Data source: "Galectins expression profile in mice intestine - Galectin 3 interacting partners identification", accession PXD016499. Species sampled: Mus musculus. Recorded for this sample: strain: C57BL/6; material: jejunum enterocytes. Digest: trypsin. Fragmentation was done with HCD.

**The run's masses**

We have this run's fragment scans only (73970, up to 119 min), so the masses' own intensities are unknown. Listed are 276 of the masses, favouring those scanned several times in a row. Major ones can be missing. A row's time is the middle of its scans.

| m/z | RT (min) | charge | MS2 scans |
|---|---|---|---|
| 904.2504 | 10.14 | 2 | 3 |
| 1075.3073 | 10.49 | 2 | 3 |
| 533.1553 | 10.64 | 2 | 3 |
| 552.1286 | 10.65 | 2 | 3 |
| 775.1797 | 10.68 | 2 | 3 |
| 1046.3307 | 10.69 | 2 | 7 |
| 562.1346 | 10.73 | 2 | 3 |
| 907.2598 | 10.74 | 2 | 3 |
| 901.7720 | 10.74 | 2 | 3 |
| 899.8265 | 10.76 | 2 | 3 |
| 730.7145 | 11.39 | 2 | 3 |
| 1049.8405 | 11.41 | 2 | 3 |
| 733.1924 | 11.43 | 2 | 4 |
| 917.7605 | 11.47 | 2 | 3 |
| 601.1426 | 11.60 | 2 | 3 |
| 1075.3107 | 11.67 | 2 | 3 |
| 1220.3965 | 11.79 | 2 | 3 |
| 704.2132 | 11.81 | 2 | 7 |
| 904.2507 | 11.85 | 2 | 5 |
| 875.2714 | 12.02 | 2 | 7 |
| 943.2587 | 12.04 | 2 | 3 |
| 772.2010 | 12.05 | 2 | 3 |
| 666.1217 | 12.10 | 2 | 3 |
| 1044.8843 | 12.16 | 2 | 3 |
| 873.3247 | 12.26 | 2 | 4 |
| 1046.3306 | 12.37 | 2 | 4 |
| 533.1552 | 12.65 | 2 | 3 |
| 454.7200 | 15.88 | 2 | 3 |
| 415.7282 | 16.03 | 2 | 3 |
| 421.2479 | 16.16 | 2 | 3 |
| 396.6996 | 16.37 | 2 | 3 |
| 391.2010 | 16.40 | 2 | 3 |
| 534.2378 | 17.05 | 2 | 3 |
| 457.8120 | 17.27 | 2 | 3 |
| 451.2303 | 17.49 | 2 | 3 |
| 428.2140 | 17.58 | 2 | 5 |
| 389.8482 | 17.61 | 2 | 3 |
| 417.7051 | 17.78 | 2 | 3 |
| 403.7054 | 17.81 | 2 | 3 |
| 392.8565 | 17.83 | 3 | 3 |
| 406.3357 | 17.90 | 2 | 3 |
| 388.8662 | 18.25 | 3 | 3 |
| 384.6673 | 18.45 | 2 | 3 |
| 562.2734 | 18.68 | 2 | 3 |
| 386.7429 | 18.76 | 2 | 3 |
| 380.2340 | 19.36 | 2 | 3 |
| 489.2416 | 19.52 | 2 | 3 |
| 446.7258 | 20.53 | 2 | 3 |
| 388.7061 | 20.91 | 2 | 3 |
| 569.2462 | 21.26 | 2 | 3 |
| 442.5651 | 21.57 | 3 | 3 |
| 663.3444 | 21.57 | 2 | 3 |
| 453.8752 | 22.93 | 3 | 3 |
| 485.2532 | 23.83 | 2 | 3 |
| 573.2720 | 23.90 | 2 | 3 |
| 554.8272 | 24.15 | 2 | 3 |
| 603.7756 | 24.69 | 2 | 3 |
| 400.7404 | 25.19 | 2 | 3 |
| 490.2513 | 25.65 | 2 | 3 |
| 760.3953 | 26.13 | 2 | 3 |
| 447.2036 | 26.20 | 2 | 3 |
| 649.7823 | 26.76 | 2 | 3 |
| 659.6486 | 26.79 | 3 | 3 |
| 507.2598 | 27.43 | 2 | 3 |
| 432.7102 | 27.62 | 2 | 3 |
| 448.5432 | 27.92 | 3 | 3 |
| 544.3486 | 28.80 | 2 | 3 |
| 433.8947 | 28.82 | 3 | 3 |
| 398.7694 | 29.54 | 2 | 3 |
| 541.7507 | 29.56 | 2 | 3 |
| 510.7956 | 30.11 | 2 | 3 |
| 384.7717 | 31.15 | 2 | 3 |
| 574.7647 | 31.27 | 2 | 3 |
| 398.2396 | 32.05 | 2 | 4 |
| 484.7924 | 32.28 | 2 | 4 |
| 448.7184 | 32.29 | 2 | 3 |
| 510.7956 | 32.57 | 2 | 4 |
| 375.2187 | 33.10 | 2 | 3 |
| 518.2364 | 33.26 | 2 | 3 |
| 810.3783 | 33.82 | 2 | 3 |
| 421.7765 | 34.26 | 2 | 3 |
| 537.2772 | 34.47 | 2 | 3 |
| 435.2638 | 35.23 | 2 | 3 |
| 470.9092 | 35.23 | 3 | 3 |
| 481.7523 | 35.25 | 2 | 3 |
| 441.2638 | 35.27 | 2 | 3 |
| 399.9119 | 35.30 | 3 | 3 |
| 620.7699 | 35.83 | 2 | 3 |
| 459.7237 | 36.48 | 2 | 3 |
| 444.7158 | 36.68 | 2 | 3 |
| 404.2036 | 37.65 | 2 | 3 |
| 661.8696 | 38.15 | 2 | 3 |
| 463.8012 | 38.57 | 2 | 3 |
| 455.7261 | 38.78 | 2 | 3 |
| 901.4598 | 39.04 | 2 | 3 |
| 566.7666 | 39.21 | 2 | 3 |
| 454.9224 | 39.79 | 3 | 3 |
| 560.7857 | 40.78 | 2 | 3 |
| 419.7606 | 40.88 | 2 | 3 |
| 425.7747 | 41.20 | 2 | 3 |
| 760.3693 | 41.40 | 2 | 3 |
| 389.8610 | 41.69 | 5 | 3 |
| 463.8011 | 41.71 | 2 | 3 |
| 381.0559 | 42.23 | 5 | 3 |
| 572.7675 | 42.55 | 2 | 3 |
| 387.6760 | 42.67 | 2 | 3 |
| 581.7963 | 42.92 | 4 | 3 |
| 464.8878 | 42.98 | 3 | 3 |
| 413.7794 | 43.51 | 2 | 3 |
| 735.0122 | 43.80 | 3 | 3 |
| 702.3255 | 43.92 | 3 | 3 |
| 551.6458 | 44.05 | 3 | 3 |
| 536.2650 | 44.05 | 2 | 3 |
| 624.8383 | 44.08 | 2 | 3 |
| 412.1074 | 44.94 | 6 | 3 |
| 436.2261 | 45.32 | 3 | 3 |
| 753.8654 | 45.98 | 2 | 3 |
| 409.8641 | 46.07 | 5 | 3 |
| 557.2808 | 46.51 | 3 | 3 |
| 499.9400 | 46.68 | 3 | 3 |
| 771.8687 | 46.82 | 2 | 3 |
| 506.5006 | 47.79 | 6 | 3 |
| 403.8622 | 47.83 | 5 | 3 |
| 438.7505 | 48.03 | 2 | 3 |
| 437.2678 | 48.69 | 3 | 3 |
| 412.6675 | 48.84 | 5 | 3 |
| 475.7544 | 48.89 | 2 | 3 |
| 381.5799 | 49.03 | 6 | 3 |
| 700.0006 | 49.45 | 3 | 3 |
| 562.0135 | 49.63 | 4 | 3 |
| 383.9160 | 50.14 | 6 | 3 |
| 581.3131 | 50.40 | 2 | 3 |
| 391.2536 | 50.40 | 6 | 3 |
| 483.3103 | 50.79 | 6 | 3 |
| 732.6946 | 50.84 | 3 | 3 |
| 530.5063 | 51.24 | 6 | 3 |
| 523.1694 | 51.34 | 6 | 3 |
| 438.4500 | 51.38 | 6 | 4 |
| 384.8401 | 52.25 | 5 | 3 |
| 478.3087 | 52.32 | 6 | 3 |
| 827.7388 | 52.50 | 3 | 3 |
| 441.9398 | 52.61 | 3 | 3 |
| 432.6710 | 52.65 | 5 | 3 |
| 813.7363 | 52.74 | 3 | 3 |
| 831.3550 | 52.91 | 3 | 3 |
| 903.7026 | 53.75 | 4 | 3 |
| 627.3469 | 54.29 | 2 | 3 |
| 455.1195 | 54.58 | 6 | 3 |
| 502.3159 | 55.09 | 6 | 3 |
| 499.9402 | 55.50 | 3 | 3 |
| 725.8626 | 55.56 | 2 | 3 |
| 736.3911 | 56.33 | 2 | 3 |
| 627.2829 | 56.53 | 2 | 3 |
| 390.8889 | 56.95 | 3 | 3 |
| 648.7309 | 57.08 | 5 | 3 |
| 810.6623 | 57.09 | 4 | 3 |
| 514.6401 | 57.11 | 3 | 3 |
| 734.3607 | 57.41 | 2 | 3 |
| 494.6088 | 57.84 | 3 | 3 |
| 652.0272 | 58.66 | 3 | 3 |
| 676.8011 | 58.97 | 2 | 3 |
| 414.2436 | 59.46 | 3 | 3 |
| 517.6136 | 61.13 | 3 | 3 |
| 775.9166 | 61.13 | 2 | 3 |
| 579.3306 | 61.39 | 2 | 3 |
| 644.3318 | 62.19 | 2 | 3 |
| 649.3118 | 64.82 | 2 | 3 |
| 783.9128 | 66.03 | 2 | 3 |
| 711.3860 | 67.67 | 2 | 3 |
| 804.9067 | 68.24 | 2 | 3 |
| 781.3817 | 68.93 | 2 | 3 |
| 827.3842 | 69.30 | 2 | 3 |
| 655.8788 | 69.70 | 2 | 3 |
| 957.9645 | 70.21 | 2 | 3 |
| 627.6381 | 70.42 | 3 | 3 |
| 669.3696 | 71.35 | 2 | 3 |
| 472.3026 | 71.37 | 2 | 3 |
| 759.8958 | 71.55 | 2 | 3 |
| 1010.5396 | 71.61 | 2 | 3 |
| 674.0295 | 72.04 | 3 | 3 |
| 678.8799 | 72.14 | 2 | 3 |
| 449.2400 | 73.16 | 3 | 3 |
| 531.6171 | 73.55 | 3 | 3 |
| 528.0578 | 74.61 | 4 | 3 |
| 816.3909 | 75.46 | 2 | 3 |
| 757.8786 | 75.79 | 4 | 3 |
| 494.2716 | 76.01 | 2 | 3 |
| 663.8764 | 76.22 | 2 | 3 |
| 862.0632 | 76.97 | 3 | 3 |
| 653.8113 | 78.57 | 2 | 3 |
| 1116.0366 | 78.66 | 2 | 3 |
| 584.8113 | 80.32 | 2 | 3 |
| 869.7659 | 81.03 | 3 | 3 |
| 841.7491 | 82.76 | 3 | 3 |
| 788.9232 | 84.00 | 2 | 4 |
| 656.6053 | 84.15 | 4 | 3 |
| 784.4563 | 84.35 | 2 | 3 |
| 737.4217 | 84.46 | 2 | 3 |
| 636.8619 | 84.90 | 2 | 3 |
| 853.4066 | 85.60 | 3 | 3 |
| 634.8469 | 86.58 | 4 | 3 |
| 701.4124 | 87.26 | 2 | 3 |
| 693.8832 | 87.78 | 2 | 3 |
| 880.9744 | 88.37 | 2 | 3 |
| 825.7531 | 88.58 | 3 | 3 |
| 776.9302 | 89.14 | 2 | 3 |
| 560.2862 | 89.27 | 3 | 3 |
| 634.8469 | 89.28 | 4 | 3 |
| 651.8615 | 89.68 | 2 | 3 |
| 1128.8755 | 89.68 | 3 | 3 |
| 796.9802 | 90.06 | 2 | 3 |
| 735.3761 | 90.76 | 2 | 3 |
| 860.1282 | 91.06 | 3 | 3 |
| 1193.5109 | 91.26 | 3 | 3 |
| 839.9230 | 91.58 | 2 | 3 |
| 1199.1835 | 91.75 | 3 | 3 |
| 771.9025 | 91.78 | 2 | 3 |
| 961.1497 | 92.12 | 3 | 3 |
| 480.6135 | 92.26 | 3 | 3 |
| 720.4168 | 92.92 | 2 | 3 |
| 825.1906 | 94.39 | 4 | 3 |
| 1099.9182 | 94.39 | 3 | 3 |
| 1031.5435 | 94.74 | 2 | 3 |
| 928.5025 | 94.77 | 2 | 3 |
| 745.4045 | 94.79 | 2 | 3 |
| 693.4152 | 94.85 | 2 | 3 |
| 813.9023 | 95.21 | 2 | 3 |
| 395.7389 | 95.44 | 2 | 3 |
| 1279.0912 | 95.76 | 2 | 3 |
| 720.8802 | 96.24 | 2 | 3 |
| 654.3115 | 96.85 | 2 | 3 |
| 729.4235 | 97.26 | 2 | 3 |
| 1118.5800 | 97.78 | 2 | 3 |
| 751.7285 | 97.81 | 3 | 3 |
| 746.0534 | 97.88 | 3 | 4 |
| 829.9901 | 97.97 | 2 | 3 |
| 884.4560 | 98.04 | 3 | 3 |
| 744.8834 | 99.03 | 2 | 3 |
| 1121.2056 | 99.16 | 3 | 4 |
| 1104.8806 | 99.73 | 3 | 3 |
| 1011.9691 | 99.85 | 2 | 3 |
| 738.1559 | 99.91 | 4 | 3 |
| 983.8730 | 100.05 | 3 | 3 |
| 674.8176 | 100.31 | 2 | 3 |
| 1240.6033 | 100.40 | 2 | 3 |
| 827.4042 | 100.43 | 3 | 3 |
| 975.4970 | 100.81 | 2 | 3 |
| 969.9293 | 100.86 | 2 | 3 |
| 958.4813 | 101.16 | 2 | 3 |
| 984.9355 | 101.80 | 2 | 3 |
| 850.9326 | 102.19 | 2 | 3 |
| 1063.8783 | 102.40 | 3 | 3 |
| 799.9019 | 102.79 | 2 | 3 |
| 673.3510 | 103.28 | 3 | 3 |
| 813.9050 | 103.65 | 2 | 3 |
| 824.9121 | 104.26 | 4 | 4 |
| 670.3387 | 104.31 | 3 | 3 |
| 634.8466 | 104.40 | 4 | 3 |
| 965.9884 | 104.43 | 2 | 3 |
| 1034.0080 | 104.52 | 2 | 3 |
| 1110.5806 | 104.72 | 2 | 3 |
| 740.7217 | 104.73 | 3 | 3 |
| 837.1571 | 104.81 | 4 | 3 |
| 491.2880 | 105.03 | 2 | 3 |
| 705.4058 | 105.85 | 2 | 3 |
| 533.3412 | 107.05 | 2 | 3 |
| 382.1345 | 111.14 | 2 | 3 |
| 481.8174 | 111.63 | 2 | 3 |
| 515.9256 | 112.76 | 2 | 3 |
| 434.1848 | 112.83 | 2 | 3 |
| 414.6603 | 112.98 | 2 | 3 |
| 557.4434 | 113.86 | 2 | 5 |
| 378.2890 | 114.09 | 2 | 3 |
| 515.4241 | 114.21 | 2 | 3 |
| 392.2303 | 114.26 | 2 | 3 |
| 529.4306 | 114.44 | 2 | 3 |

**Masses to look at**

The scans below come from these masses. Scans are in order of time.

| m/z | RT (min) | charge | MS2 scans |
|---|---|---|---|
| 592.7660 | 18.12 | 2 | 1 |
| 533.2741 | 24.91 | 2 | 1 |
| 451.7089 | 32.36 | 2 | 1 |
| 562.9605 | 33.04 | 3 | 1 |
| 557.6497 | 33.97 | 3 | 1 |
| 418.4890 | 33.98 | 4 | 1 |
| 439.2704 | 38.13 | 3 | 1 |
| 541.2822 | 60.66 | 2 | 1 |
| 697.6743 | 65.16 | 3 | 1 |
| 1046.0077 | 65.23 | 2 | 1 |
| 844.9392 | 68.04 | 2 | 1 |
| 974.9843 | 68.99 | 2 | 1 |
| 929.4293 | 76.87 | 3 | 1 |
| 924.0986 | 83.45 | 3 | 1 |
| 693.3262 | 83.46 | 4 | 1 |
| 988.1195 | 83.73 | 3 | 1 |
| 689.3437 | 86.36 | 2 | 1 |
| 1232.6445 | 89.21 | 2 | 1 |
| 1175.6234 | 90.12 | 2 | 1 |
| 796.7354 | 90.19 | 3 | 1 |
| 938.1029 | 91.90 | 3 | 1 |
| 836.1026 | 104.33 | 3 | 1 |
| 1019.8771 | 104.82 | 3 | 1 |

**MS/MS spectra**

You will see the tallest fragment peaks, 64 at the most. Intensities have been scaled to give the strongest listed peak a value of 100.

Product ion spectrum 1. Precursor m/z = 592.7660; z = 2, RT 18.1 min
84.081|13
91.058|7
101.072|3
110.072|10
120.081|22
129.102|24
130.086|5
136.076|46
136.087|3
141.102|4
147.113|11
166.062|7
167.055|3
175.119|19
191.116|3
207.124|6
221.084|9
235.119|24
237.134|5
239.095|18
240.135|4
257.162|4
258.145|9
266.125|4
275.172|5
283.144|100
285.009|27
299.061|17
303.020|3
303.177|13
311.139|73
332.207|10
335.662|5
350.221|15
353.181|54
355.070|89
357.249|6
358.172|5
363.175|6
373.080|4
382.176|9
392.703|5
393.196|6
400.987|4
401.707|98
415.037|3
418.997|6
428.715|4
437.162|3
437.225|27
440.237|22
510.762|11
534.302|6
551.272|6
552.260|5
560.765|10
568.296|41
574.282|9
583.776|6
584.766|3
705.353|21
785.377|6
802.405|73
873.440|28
Peak labels: y1 (147.113), y2 (275.172), y4 (551.272), y1-18 (129.102), y1-17 (130.086), y2-18 (257.162), y2-17 (258.145), p-64(2+) (560.765), imm(K-17) (84.081), imm(Q) (101.072), imm(F) (120.081)
Best match: KM[+15.9949]ENDFEQK
Match probability: 90%

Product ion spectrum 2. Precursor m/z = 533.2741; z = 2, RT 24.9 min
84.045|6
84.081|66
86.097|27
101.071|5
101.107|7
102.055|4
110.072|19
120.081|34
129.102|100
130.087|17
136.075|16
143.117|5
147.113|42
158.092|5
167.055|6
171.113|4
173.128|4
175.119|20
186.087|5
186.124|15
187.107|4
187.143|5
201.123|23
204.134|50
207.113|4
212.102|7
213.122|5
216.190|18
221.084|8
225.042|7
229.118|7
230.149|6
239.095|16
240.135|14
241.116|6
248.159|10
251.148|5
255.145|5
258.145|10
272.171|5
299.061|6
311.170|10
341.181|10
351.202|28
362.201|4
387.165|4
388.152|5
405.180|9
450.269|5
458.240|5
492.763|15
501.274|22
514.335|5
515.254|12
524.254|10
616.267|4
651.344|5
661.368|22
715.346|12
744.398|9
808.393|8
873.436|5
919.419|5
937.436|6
Peak labels: y1 (147.113), y2 (204.134), y3 (351.202), y4 (450.269), y6 (661.368), y7 (808.393), y8 (937.436), b2 (258.145), b3 (405.180), b5 (616.267), b6 (715.346), b8 (919.419), y1-18 (129.102), y1-17 (130.087), y2-18 (186.124), y2-17 (187.107), y7-64 (744.398), b2-18 (240.135), b2-17 (241.116), b3-64 (341.181), b3-18 (387.165), b3-17 (388.152), b6-64 (651.344), a1 (101.107), a2 (230.149), p-64(2+) (501.274), int PNV (311.170), int PNVF (458.240), imm(E-18) (84.045), imm(K-17) (84.081), imm(E) (102.055), imm(F) (120.081)
Best match: KEM[+15.9949]PNVFGK
Match probability: 99%

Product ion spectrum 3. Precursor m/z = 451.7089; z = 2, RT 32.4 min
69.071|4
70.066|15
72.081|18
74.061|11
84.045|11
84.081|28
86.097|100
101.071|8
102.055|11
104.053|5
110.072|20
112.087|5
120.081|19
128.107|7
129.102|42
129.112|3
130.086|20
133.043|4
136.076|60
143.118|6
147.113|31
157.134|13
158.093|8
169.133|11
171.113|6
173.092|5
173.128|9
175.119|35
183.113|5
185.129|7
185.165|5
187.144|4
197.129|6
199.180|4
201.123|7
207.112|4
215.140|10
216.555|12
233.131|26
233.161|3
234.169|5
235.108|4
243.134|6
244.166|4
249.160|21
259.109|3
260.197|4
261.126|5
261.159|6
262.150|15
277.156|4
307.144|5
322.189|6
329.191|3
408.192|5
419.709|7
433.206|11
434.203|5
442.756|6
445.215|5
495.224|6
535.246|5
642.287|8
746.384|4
Peak labels: y1 (147.113), y2 (307.144), y5 (642.287), b2 (261.126), b3 (408.192), b4 (495.224), y1-18 (129.102), y1-17 (130.086), b2-64 (197.129), a2 (233.131), p-64(2+) (419.709), imm(T) (74.061), imm(K-17) (84.081), imm(L/I) (86.097), imm(M) (104.053), imm(F) (120.081), imm(C(cam)) (133.043)
Best match: M[+15.9949]LFSTC[+57.0215]K
Match probability: 98%

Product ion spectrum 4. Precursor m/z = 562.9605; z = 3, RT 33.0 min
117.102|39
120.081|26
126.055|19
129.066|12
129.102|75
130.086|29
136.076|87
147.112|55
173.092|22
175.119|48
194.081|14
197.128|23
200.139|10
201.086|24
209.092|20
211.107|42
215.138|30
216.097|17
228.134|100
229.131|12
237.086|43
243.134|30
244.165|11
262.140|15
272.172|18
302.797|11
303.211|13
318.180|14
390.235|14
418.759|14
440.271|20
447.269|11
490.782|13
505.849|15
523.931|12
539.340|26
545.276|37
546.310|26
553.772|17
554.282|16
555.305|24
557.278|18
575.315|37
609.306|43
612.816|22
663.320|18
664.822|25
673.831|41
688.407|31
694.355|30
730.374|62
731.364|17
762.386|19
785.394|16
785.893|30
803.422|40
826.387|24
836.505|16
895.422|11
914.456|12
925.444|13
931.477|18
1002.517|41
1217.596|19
Peak labels: y1 (147.112), y2 (262.140), y3 (390.235), y5 (575.315), y6 (688.407), y7 (803.422), y8 (931.477), y9 (1002.517), y11 (1217.596), y11(2+) (609.306), y12(2+) (673.831), y13(2+) (730.374), b2 (228.134), y1-18 (129.102), y1-17 (130.086), y8-17 (914.456), y12-18(2+) (664.822), y14-18(2+) (785.394), y14-17(2+) (785.893), b2-17 (211.107), a2 (200.139), p-17(3+) (557.278), int IE-28 (215.138), int SQ (216.097), int IE (243.134)
Best match: VQIESQAQDLGQKDK
Match probability: 99%

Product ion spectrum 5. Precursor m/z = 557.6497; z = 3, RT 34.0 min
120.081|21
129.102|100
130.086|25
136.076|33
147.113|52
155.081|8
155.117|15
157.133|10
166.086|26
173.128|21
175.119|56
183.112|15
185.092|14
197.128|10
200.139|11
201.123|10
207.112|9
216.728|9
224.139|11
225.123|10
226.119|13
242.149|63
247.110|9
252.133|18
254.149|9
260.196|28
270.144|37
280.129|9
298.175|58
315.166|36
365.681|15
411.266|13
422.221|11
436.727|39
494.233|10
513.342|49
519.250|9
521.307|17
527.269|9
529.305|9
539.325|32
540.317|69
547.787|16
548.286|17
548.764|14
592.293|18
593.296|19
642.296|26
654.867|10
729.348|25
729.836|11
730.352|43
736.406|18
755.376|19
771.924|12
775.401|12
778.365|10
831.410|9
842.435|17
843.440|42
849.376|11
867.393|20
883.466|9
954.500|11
Peak labels: y1 (175.119), y6 (642.296), y7 (755.376), y8 (883.466), y9 (954.500), y13(2+) (654.867), y14(2+) (736.406), y15(2+) (771.924), b2 (200.139), b2-17 (183.112), imm(Y) (136.076)
Best match: KAYGLALAKLGHASDR
Match probability: 99%

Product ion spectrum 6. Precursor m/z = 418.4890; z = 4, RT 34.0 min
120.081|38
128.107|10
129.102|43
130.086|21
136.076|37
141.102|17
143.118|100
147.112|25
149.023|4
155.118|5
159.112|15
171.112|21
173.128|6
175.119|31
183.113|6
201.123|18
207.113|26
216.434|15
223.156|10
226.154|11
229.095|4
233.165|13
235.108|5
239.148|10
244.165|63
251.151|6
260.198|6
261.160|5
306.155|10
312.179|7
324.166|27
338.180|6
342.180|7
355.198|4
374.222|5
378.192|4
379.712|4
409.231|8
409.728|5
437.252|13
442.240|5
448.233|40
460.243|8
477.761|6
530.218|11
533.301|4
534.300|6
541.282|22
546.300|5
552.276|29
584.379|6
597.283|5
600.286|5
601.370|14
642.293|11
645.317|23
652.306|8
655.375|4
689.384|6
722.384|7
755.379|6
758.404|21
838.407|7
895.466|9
Same neutral mass as scan 5, at another charge and at about the same time. Shared peaks include scan 5's y1, y6 and y7.
Peak labels: y1 (175.119), y6 (642.293), y7 (755.379), y7(2+) (378.192), y8(2+) (442.240), y9(2+) (477.761), y10(2+) (534.300), b2-17 (183.113), imm(Y) (136.076)
Best match: KAYGLALAKLGHASDR
Match probability: 90%

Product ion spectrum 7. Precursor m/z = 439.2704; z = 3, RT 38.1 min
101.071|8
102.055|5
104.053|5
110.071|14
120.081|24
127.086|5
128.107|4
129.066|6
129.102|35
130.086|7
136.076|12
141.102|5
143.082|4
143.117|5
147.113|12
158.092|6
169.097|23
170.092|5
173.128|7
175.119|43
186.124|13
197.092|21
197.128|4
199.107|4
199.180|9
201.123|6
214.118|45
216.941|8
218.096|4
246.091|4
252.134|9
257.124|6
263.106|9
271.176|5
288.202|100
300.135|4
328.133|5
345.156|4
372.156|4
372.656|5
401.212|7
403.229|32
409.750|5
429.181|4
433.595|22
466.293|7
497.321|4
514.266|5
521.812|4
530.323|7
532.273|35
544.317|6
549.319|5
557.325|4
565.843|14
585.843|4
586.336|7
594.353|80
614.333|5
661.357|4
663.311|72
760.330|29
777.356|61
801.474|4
Peak labels: y1 (175.119), y4 (549.319), y7(2+) (409.750), y8(2+) (466.293), y9(2+) (530.323), y10(2+) (565.843), y11(2+) (594.353), b2 (186.124), y1-17 (158.092), y7-17 (801.474), y9-17(2+) (521.812), y10-17(2+) (557.325), y11-17(2+) (585.843), b2-17 (169.097), b3-18(2+) (120.081), p-17(3+) (433.595), int GAQ (257.124), imm(Q) (101.071)
Best match: KGAQLGLVAFRR
Match probability: 99%
Likely co-fragmented peptide: VNMEDLR (2+), giving b2 (214.118), y2 (288.202), b3 (345.156), y3 (403.229), y4 (532.273), y5 (663.311), y6 (777.356)

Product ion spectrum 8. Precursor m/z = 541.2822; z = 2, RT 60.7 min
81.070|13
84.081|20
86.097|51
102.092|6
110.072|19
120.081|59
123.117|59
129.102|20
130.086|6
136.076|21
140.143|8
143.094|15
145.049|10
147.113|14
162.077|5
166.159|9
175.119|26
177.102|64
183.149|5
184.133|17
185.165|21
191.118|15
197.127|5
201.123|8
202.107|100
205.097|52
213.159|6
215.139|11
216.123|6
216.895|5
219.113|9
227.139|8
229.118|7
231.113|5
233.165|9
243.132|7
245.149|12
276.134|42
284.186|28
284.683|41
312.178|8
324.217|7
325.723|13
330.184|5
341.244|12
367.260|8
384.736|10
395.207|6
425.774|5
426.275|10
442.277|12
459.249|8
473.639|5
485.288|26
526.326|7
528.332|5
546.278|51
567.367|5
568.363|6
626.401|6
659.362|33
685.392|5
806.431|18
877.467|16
Peak labels: y1 (175.119), y2 (312.178), y3 (459.249), y4 (546.278), y5 (659.362), y5(2+) (330.184), y6 (806.431), y7 (877.467), b2 (205.097), b3 (276.134), y6-17(2+) (395.207), a2 (177.102), int FA-28 (191.118), int IS (201.123), int FA (219.113), imm(L/I) (86.097), imm(H) (110.072), imm(F) (120.081)
Best match: GFAFISFHR
Match probability: 99%

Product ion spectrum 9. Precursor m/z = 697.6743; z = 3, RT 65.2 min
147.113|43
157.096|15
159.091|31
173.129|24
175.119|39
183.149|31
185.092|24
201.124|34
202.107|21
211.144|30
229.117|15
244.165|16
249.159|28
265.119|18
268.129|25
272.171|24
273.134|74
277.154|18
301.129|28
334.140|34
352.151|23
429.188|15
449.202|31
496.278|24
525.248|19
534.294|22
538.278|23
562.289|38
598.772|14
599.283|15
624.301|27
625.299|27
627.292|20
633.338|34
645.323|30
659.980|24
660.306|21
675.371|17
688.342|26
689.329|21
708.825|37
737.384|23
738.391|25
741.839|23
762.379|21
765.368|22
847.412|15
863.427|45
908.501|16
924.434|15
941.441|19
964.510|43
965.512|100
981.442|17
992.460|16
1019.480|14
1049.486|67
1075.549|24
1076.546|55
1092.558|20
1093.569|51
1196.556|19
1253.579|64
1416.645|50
Peak labels: y1 (147.113), y4 (496.278), y5 (633.338), y6 (762.379), y7 (863.427), y8 (992.460), y9 (1049.486), y9(2+) (525.248), y10 (1196.556), y11 (1253.579), y11(2+) (627.292), y12 (1416.645), y12(2+) (708.825), y13(2+) (765.368), y17(3+) (659.980), b2 (211.144), b5 (562.289), b6 (675.371), y2-17 (277.154), a2 (183.149), a5 (534.294), int FGE (334.140), int STY (352.151), int PSTY (449.202)
Best match: LPSTYIYGFGETEHTTFK
Match probability: 99%
Likely co-fragmented peptide: NWQGGILSGGFEK (2+), giving b2 (301.129), b3 (429.188), y6 (624.301), y7 (737.384), y10 (964.510)

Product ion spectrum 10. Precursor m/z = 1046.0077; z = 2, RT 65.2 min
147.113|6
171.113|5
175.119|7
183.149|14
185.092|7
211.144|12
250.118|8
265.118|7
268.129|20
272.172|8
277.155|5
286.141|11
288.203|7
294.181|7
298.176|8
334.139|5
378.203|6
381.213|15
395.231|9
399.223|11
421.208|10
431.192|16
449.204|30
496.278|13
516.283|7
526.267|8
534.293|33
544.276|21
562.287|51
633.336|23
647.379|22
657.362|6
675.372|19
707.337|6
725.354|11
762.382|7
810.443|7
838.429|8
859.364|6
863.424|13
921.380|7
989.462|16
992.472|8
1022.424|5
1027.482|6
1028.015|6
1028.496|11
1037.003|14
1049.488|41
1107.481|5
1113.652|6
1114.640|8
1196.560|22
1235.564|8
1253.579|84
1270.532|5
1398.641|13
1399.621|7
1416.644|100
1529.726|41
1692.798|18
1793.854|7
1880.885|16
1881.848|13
Same neutral mass as scan 9, at another charge and at about the same time. Recurring here: scan 9's y5, y6, y7, y8, y9, y10, y11 and y12.
Peak labels: y1 (147.113), y2 (294.181), y3 (395.231), y4 (496.278), y5 (633.336), y6 (762.382), y7 (863.424), y8 (992.472), y9 (1049.488), y10 (1196.560), y11 (1253.579), y12 (1416.644), y13 (1529.726), y14 (1692.798), y15 (1793.854), y16 (1880.885), y17(2+) (989.462), b2 (211.144), b3 (298.176), b4 (399.223), b5 (562.287), b6 (675.372), b7 (838.429), y2-17 (277.155), y3-17 (378.203), y11-18 (1235.564), y12-18 (1398.641), y12-17 (1399.621), b4-18 (381.213), b5-18 (544.276), b6-18 (657.362), a2 (183.149), a5 (534.293), a6 (647.379), a7 (810.443), p-18(2+) (1037.003), int PS (185.092), int TY (265.118), int PST-18 (268.129), int PST (286.141), int FGE (334.139), int PSTY (449.204), int PSTYIY (725.354)
Best match: LPSTYIYGFGETEHTTFK
Match probability: 99%

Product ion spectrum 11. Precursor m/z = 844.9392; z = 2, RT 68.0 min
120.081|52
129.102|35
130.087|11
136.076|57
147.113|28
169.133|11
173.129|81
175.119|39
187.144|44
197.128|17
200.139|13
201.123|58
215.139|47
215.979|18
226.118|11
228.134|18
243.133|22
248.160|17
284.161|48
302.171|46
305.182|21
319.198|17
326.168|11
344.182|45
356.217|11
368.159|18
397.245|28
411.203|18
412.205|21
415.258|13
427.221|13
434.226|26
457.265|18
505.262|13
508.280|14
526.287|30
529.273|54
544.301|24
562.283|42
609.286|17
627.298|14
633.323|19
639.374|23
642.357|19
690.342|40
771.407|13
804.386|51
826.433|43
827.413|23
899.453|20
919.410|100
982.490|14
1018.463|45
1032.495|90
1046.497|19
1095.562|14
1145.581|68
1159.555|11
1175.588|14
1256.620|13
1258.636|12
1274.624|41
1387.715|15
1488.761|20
Peak labels: y1 (147.113), y2 (248.160), y3 (319.198), y4 (434.226), y5 (505.262), y6 (562.283), y7 (633.323), y8 (690.342), y9 (804.386), y10 (919.410), y11 (1032.495), y12 (1145.581), y13 (1274.624), y14 (1387.715), y15 (1488.761), b2 (201.123), b3 (302.171), b4 (415.258), b5 (544.301), y1-18 (129.102), y1-17 (130.087), y13-18 (1256.620), b3-18 (284.161), b4-18 (397.245), b5-18 (526.287), b6-18 (639.374), a2 (173.129), int TL-28 (187.144), int TL-18 (197.128), int TL (215.139), int LE (243.133), int TLE (344.182), int LEL (356.217), int TLEL (457.265)
Best match: TVTLELLDNGAGADATK
Match probability: 99%

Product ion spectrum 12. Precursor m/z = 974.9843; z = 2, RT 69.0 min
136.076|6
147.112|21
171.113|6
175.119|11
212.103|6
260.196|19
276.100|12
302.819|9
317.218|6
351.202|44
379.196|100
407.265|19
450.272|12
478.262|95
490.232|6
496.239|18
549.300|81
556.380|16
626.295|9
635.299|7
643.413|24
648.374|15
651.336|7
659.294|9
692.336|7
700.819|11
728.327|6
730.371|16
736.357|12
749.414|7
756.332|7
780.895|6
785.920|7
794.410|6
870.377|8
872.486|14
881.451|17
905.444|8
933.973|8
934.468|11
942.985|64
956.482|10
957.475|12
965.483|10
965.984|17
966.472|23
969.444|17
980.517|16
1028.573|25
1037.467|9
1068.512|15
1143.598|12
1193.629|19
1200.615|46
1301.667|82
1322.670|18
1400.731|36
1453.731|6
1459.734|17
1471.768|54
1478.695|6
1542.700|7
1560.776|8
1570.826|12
Peak labels: y1 (147.112), y2 (260.196), y3 (407.265), y8 (881.451), y9 (980.517), y11 (1193.629), y12 (1322.670), y13 (1459.734), y13(2+) (730.371), y14 (1560.776), y14(2+) (780.895), b3 (276.100), b5 (490.232), b7 (756.332), b8 (870.377), b9 (969.444), b10 (1068.512), b12(2+) (635.299), b13(2+) (700.819), b15 (1542.700), b3-64 (212.103), b7-64 (692.336), b9-64 (905.444), b12-18(2+) (626.295), b15-64 (1478.695), p-64(2+) (942.985), p-18(2+) (965.984), p-17(2+) (966.472)
Best match: GAM[+15.9949]LTHENVVSNMAAFLK
Match probability: 99%

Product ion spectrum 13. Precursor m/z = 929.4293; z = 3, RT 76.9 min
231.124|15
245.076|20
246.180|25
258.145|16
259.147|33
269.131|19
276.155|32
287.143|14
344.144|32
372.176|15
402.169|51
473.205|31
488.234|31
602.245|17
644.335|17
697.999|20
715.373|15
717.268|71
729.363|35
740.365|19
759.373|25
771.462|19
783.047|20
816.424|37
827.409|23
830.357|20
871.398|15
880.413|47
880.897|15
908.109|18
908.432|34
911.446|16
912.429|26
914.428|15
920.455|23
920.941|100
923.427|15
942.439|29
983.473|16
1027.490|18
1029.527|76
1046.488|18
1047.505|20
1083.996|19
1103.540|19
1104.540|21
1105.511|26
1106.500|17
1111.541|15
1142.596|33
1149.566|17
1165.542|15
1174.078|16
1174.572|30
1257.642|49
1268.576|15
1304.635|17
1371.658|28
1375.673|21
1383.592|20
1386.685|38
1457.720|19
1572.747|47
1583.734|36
Peak labels: y2 (246.180), y8 (880.413), y9 (1027.490), y19(2+) (1083.996), b2 (245.076), b3 (344.144), y8-64 (816.424), b15-18(2+) (871.398), p-18(3+) (923.427)
Best match: EDVLYHFNLSTSTHDFPAM[+15.9949]FGDVK
Match probability: 90%

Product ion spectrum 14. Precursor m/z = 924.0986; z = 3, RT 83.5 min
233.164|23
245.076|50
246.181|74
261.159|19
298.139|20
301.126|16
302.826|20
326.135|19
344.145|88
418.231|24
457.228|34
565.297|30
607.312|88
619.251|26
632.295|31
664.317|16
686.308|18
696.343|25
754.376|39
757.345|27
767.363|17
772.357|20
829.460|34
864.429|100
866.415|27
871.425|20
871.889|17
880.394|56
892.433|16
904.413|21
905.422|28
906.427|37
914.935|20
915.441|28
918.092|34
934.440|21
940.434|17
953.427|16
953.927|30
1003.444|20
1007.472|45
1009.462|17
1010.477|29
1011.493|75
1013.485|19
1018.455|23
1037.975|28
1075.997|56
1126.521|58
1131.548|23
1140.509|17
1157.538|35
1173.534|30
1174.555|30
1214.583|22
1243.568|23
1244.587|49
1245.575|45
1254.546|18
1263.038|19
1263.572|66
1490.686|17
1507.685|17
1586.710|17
Relative to scan 13, the neutral mass is about 15.99 Da lighter. Recurring here: scan 13's b2, b3 and y2. Moved by the same mass, divided by the ion's charge: that scan's y8 to 864.429, y9 to 1011.493, y19(2+) to 1075.997.
Peak labels: y2 (246.181), y4 (418.231), y5 (565.297), y6 (696.343), y7 (767.363), y8 (864.429), y9 (1011.493), y10 (1126.521), y11 (1263.572), y11(2+) (632.295), y18(2+) (1007.472), y19(2+) (1075.997), y20(2+) (1157.538), b2 (245.076), b3 (344.145), b4 (457.228), b6 (757.345), b7 (904.413), b8 (1018.455), b9 (1131.548), b13 (1507.685), b15(2+) (880.394), b16(2+) (953.927), b18(2+) (1037.975), b22(2+) (1263.038), y11-18 (1245.575), b3-18 (326.135), b13-17 (1490.686), b15-17(2+) (871.889), b22-17(2+) (1254.546), p-18(3+) (918.092), int YH (301.126), int PAMFGD (619.251)
Best match: EDVLYHFNLSTSTHDFPAMFGDVK
Match probability: 99%

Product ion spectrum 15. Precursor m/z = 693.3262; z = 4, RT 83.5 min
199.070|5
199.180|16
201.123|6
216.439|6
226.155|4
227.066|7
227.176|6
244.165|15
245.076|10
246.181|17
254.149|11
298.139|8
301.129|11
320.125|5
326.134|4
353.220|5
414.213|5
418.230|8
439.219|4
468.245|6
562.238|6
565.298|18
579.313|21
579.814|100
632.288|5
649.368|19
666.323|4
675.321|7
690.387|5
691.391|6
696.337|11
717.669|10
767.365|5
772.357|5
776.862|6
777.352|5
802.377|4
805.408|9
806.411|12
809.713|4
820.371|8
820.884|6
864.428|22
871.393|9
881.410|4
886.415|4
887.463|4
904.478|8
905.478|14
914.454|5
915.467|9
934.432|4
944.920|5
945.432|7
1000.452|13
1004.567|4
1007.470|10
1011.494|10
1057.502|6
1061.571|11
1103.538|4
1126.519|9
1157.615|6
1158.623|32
Same neutral mass as scan 14, at another charge and at about the same time. The peaks in common include that scan's y5, y6, y7, y8, y9, y10, y11(2+) and y18(2+).
Peak labels: y2 (246.181), y4 (418.230), y5 (565.298), y6 (696.337), y7 (767.365), y8 (864.428), y9 (1011.494), y10 (1126.519), y11(2+) (632.288), y14(2+) (776.862), y15(2+) (820.371), y18(2+) (1007.470), y19(3+) (717.669), y21(3+) (809.713), b2 (245.076), b2-18 (227.066), b3-18 (326.134), b4-18 (439.219), b7-18 (886.415), b8-18 (1000.452), b15-18(2+) (871.393), b16-18(2+) (944.920), int FGD (320.125), int LYH (414.213), int YHFN (562.238)
Best match: EDVLYHFNLSTSTHDFPAMFGDVK
Match probability: 99%

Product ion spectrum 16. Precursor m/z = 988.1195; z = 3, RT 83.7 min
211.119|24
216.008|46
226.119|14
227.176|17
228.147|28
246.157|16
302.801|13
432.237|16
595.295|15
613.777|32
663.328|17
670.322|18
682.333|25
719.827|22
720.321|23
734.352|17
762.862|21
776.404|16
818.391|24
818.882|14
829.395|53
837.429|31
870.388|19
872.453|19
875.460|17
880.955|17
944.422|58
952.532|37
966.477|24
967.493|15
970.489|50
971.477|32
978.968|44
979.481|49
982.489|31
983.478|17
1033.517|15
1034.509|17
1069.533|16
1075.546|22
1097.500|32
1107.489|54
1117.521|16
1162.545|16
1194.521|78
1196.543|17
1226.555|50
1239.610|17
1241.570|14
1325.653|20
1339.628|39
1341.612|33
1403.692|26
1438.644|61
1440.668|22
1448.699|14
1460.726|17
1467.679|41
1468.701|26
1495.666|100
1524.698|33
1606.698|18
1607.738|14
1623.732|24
Peak labels: y2 (246.157), y3 (432.237), y4 (595.295), y5 (682.333), y6 (829.395), y7 (944.422), y8 (1107.489), y9 (1194.521), y10 (1341.612), y11 (1438.644), y11(2+) (719.827), y12 (1495.666), y13 (1623.732), b2 (228.147), b9 (982.489), b10 (1097.500), b11 (1226.555), b11(2+) (613.777), b12 (1339.628), b12(2+) (670.322), b13 (1467.679), b13(2+) (734.352), b14 (1524.698), b14(2+) (762.862), y13-17 (1606.698), b2-17 (211.119), b11-64 (1162.545), b13-64 (1403.692)
Best match: ARPPGQEM[+15.9949]VDELQGPFSYDFSYWAR
Match probability: 99%

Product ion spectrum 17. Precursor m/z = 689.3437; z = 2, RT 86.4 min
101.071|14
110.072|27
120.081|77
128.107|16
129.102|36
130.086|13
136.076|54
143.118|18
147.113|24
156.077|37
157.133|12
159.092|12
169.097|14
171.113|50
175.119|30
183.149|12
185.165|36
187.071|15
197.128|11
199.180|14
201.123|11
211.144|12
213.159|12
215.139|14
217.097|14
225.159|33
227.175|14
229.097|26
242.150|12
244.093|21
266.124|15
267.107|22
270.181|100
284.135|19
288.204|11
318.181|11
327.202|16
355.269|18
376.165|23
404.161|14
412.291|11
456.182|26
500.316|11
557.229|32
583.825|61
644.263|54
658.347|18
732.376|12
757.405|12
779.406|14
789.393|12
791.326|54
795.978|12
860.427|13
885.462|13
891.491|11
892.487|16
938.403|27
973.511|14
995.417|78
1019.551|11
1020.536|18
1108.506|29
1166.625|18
Peak labels: y1 (156.077), y2 (284.135), y4 (456.182), y5 (557.229), y6 (644.263), y7 (791.326), y8 (938.403), y9 (995.417), y10 (1108.506), b2 (171.113), b3 (270.181), y2-18 (266.124), y2-17 (267.107), a2 (143.118), int VL-28 (185.165), int VL (213.159), int DQ (244.093), int LGF (318.181), int GVLG (327.202), imm(Q) (101.071), imm(H) (110.072), imm(F) (120.081)
Best match: LGVLGFFSTGDQH
Match probability: 99%

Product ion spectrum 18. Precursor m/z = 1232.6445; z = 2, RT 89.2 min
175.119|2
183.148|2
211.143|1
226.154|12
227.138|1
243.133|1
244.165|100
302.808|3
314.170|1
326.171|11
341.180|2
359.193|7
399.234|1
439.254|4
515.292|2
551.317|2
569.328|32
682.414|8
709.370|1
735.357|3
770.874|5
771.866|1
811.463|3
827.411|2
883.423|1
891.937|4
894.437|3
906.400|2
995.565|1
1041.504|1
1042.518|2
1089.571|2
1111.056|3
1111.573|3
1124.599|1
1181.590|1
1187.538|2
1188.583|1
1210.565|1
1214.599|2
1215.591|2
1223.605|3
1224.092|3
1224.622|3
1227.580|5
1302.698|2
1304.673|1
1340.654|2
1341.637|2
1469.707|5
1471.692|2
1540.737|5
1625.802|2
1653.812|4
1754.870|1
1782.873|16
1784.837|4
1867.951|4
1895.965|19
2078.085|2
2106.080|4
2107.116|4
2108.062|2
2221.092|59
Peak labels: y2 (244.165), y3 (359.193), y5 (569.328), y6 (682.414), y7 (811.463), y9 (995.565), y10 (1124.599), b3 (399.234), b5 (709.370), b7 (894.437), b8 (1041.504), b10 (1227.580), b11 (1340.654), b12 (1469.707), b12(2+) (735.357), b13 (1540.737), b13(2+) (770.874), b14 (1653.812), b14(2+) (827.411), b15 (1782.873), b15(2+) (891.937), b16 (1895.965), b18 (2106.080), b19 (2221.092), b19(2+) (1111.056), y2-18 (226.154), y2-17 (227.138), y3-18 (341.180), y5-18 (551.317), b10-17 (1210.565), b15-17(2+) (883.423), a15 (1754.870), a16 (1867.951), a18 (2078.085), int LP-28 (183.148), int LP (211.143), int EI (243.133), int IEA (314.170), int PID (326.171), int LPID (439.254)
Best match: IREYFGQFGEIEAIELPIDPK
Match probability: 95%

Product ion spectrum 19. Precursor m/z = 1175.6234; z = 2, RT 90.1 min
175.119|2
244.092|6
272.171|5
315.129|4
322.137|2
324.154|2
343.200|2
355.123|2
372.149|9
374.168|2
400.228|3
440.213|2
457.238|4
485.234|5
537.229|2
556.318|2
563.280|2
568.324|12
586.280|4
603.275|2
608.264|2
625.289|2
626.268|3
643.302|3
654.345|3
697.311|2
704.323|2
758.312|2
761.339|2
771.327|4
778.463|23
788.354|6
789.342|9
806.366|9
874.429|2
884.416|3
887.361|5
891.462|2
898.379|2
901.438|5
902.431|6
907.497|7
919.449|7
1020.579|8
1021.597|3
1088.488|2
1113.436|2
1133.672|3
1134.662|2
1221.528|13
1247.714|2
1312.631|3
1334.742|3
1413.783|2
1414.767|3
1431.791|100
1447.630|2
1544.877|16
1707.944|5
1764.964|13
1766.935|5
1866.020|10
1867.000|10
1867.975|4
Peak labels: y1 (175.119), y2 (272.171), y4 (400.228), y6 (568.324), y8 (778.463), y9 (907.497), y10 (1020.579), y11 (1133.672), y12 (1247.714), y13 (1334.742), y14 (1431.791), y15 (1544.877), y16 (1707.944), y17 (1764.964), y18 (1866.020), b2 (244.092), b3 (315.129), b4 (372.149), b5 (485.234), b6 (586.280), b7 (643.302), b8 (806.366), b9 (919.449), y14-18 (1413.783), y14-17 (1414.767), b4-17 (355.123), b7-18 (625.289), b7-17 (626.268), b8-18 (788.354), b8-17 (789.342), b9-18 (901.438), b9-17 (902.431), b13-18 (1312.631), a5 (457.238), int TGY (322.137), int PSNILE (654.345)
Best match: NEAGLTGYIPSNILEPLPAGAPR
Match probability: 99%

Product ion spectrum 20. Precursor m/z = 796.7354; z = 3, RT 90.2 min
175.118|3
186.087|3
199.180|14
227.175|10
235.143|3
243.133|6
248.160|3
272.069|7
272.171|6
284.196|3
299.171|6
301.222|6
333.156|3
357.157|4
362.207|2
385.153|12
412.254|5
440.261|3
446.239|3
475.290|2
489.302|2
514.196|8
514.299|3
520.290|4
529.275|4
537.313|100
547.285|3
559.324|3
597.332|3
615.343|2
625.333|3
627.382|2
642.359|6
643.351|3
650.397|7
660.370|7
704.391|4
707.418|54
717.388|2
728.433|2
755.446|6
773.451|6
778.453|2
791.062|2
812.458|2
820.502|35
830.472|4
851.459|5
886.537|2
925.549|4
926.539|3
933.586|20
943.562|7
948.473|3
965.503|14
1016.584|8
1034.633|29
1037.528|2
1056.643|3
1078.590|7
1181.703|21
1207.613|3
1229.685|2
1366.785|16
Peak labels: nothing assigned
Best match: unknown

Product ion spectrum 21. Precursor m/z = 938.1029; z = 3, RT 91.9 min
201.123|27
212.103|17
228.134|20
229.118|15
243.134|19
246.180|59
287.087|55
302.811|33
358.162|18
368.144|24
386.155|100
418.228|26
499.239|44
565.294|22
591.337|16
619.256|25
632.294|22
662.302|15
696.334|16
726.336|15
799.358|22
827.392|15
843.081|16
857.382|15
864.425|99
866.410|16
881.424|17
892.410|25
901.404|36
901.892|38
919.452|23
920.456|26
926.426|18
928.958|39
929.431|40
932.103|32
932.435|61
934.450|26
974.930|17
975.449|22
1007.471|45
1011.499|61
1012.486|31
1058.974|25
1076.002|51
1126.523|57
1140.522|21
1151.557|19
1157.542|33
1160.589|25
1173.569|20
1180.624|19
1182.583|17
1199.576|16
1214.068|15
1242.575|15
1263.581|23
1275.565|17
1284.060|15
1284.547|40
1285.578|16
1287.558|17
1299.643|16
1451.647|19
Relative to scan 15, this peptide measures about 42.01 Da heavier. Shared peaks include scan 15's y4, y5, y6, y8, y9, y10, y11(2+) and y18(2+). Shifted by that mass: scan 15's b2 to 287.087.
Peak labels: y2 (246.180), y4 (418.228), y5 (565.294), y6 (696.334), y8 (864.425), y9 (1011.499), y10 (1126.523), y11 (1263.581), y11(2+) (632.294), y13 (1451.647), y13(2+) (726.336), y18(2+) (1007.471), y19(2+) (1076.002), y20(2+) (1157.542), y21(2+) (1214.068), b2 (287.087), b3 (386.155), b4 (499.239), b5 (662.302), b6 (799.358), b9 (1173.569), b15(2+) (901.404), b16(2+) (974.930), b18(2+) (1058.974), b22(2+) (1284.060), b3-18 (368.144), b10-18 (1242.575), b15-18(2+) (892.410), a3 (358.162), p-18(3+) (932.103), p-17(3+) (932.435), int LS (201.123), int NL (228.134), int PAMFGD (619.256)
Best match: [+42.0106]-EDVLYHFNLSTSTHDFPAMFGDVK
Match probability: 85%

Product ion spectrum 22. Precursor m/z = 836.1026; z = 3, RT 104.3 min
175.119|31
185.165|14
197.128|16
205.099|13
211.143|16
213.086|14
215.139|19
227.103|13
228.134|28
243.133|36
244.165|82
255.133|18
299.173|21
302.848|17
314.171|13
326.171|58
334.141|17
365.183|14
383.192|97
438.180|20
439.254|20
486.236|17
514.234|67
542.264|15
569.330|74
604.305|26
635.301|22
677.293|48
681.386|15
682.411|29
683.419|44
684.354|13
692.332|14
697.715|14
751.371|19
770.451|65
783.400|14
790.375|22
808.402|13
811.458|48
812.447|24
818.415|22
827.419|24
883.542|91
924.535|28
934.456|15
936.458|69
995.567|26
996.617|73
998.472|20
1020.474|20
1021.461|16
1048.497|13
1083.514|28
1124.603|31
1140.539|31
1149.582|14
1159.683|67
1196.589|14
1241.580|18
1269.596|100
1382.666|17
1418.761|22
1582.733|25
Peak labels: y2 (244.165), y5 (569.330), y6 (682.411), y7 (811.458), y8 (924.535), y9 (995.567), y10 (1124.603), b4 (604.305), b5 (751.371), b6 (808.402), b7 (936.458), b8 (1083.514), b8(2+) (542.264), b9 (1140.539), b10 (1269.596), b10(2+) (635.301), b11 (1382.666), b13 (1582.733), b6-18 (790.375), a10 (1241.580), int IEA (314.171), int PID (326.171), int LPID (439.254)
Best match: [+42.0106]-IREYFGQFGEIEAIELPIDPK
Match probability: 25%

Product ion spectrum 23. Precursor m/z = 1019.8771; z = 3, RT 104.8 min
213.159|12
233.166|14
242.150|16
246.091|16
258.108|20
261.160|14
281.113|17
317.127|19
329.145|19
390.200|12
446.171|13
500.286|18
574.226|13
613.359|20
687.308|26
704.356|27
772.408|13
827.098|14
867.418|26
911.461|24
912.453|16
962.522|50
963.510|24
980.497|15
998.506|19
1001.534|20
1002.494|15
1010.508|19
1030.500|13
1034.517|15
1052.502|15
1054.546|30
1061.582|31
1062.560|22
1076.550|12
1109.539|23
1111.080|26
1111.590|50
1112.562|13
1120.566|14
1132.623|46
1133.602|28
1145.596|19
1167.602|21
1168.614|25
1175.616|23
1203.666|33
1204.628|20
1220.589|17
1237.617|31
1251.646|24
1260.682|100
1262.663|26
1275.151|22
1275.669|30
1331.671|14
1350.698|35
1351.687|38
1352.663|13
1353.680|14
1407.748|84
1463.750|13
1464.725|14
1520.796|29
Peak labels: nothing assigned
Best match: unassigned

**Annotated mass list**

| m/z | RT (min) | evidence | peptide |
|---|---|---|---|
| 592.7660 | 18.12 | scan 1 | KM[+15.9949]ENDFEQK |
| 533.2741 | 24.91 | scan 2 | KEM[+15.9949]PNVFGK |
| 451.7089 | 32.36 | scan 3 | M[+15.9949]LFSTC[+57.0215]K |
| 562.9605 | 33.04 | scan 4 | VQIESQAQDLGQKDK |
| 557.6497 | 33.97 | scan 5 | KAYGLALAKLGHASDR |
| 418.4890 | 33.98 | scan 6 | KAYGLALAKLGHASDR |
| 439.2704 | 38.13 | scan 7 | KGAQLGLVAFRR |
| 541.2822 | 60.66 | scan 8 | GFAFISFHR |
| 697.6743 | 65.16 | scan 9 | LPSTYIYGFGETEHTTFK |
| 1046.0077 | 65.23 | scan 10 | LPSTYIYGFGETEHTTFK |
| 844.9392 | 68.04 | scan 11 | TVTLELLDNGAGADATK |
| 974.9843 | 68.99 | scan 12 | GAM[+15.9949]LTHENVVSNMAAFLK |
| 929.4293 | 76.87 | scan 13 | EDVLYHFNLSTSTHDFPAM[+15.9949]FGDVK |
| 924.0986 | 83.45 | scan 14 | EDVLYHFNLSTSTHDFPAMFGDVK |
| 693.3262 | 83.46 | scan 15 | EDVLYHFNLSTSTHDFPAMFGDVK |
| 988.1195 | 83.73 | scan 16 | ARPPGQEM[+15.9949]VDELQGPFSYDFSYWAR |
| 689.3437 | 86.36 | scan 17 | LGVLGFFSTGDQH |
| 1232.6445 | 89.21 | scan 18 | IREYFGQFGEIEAIELPIDPK |
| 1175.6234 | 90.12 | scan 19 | NEAGLTGYIPSNILEPLPAGAPR |
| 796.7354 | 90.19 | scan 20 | unassigned |
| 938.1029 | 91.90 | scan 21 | [+42.0106]-EDVLYHFNLSTSTHDFPAMFGDVK |
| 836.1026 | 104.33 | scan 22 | [+42.0106]-IREYFGQFGEIEAIELPIDPK (only a guess) |
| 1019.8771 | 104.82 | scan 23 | unassigned |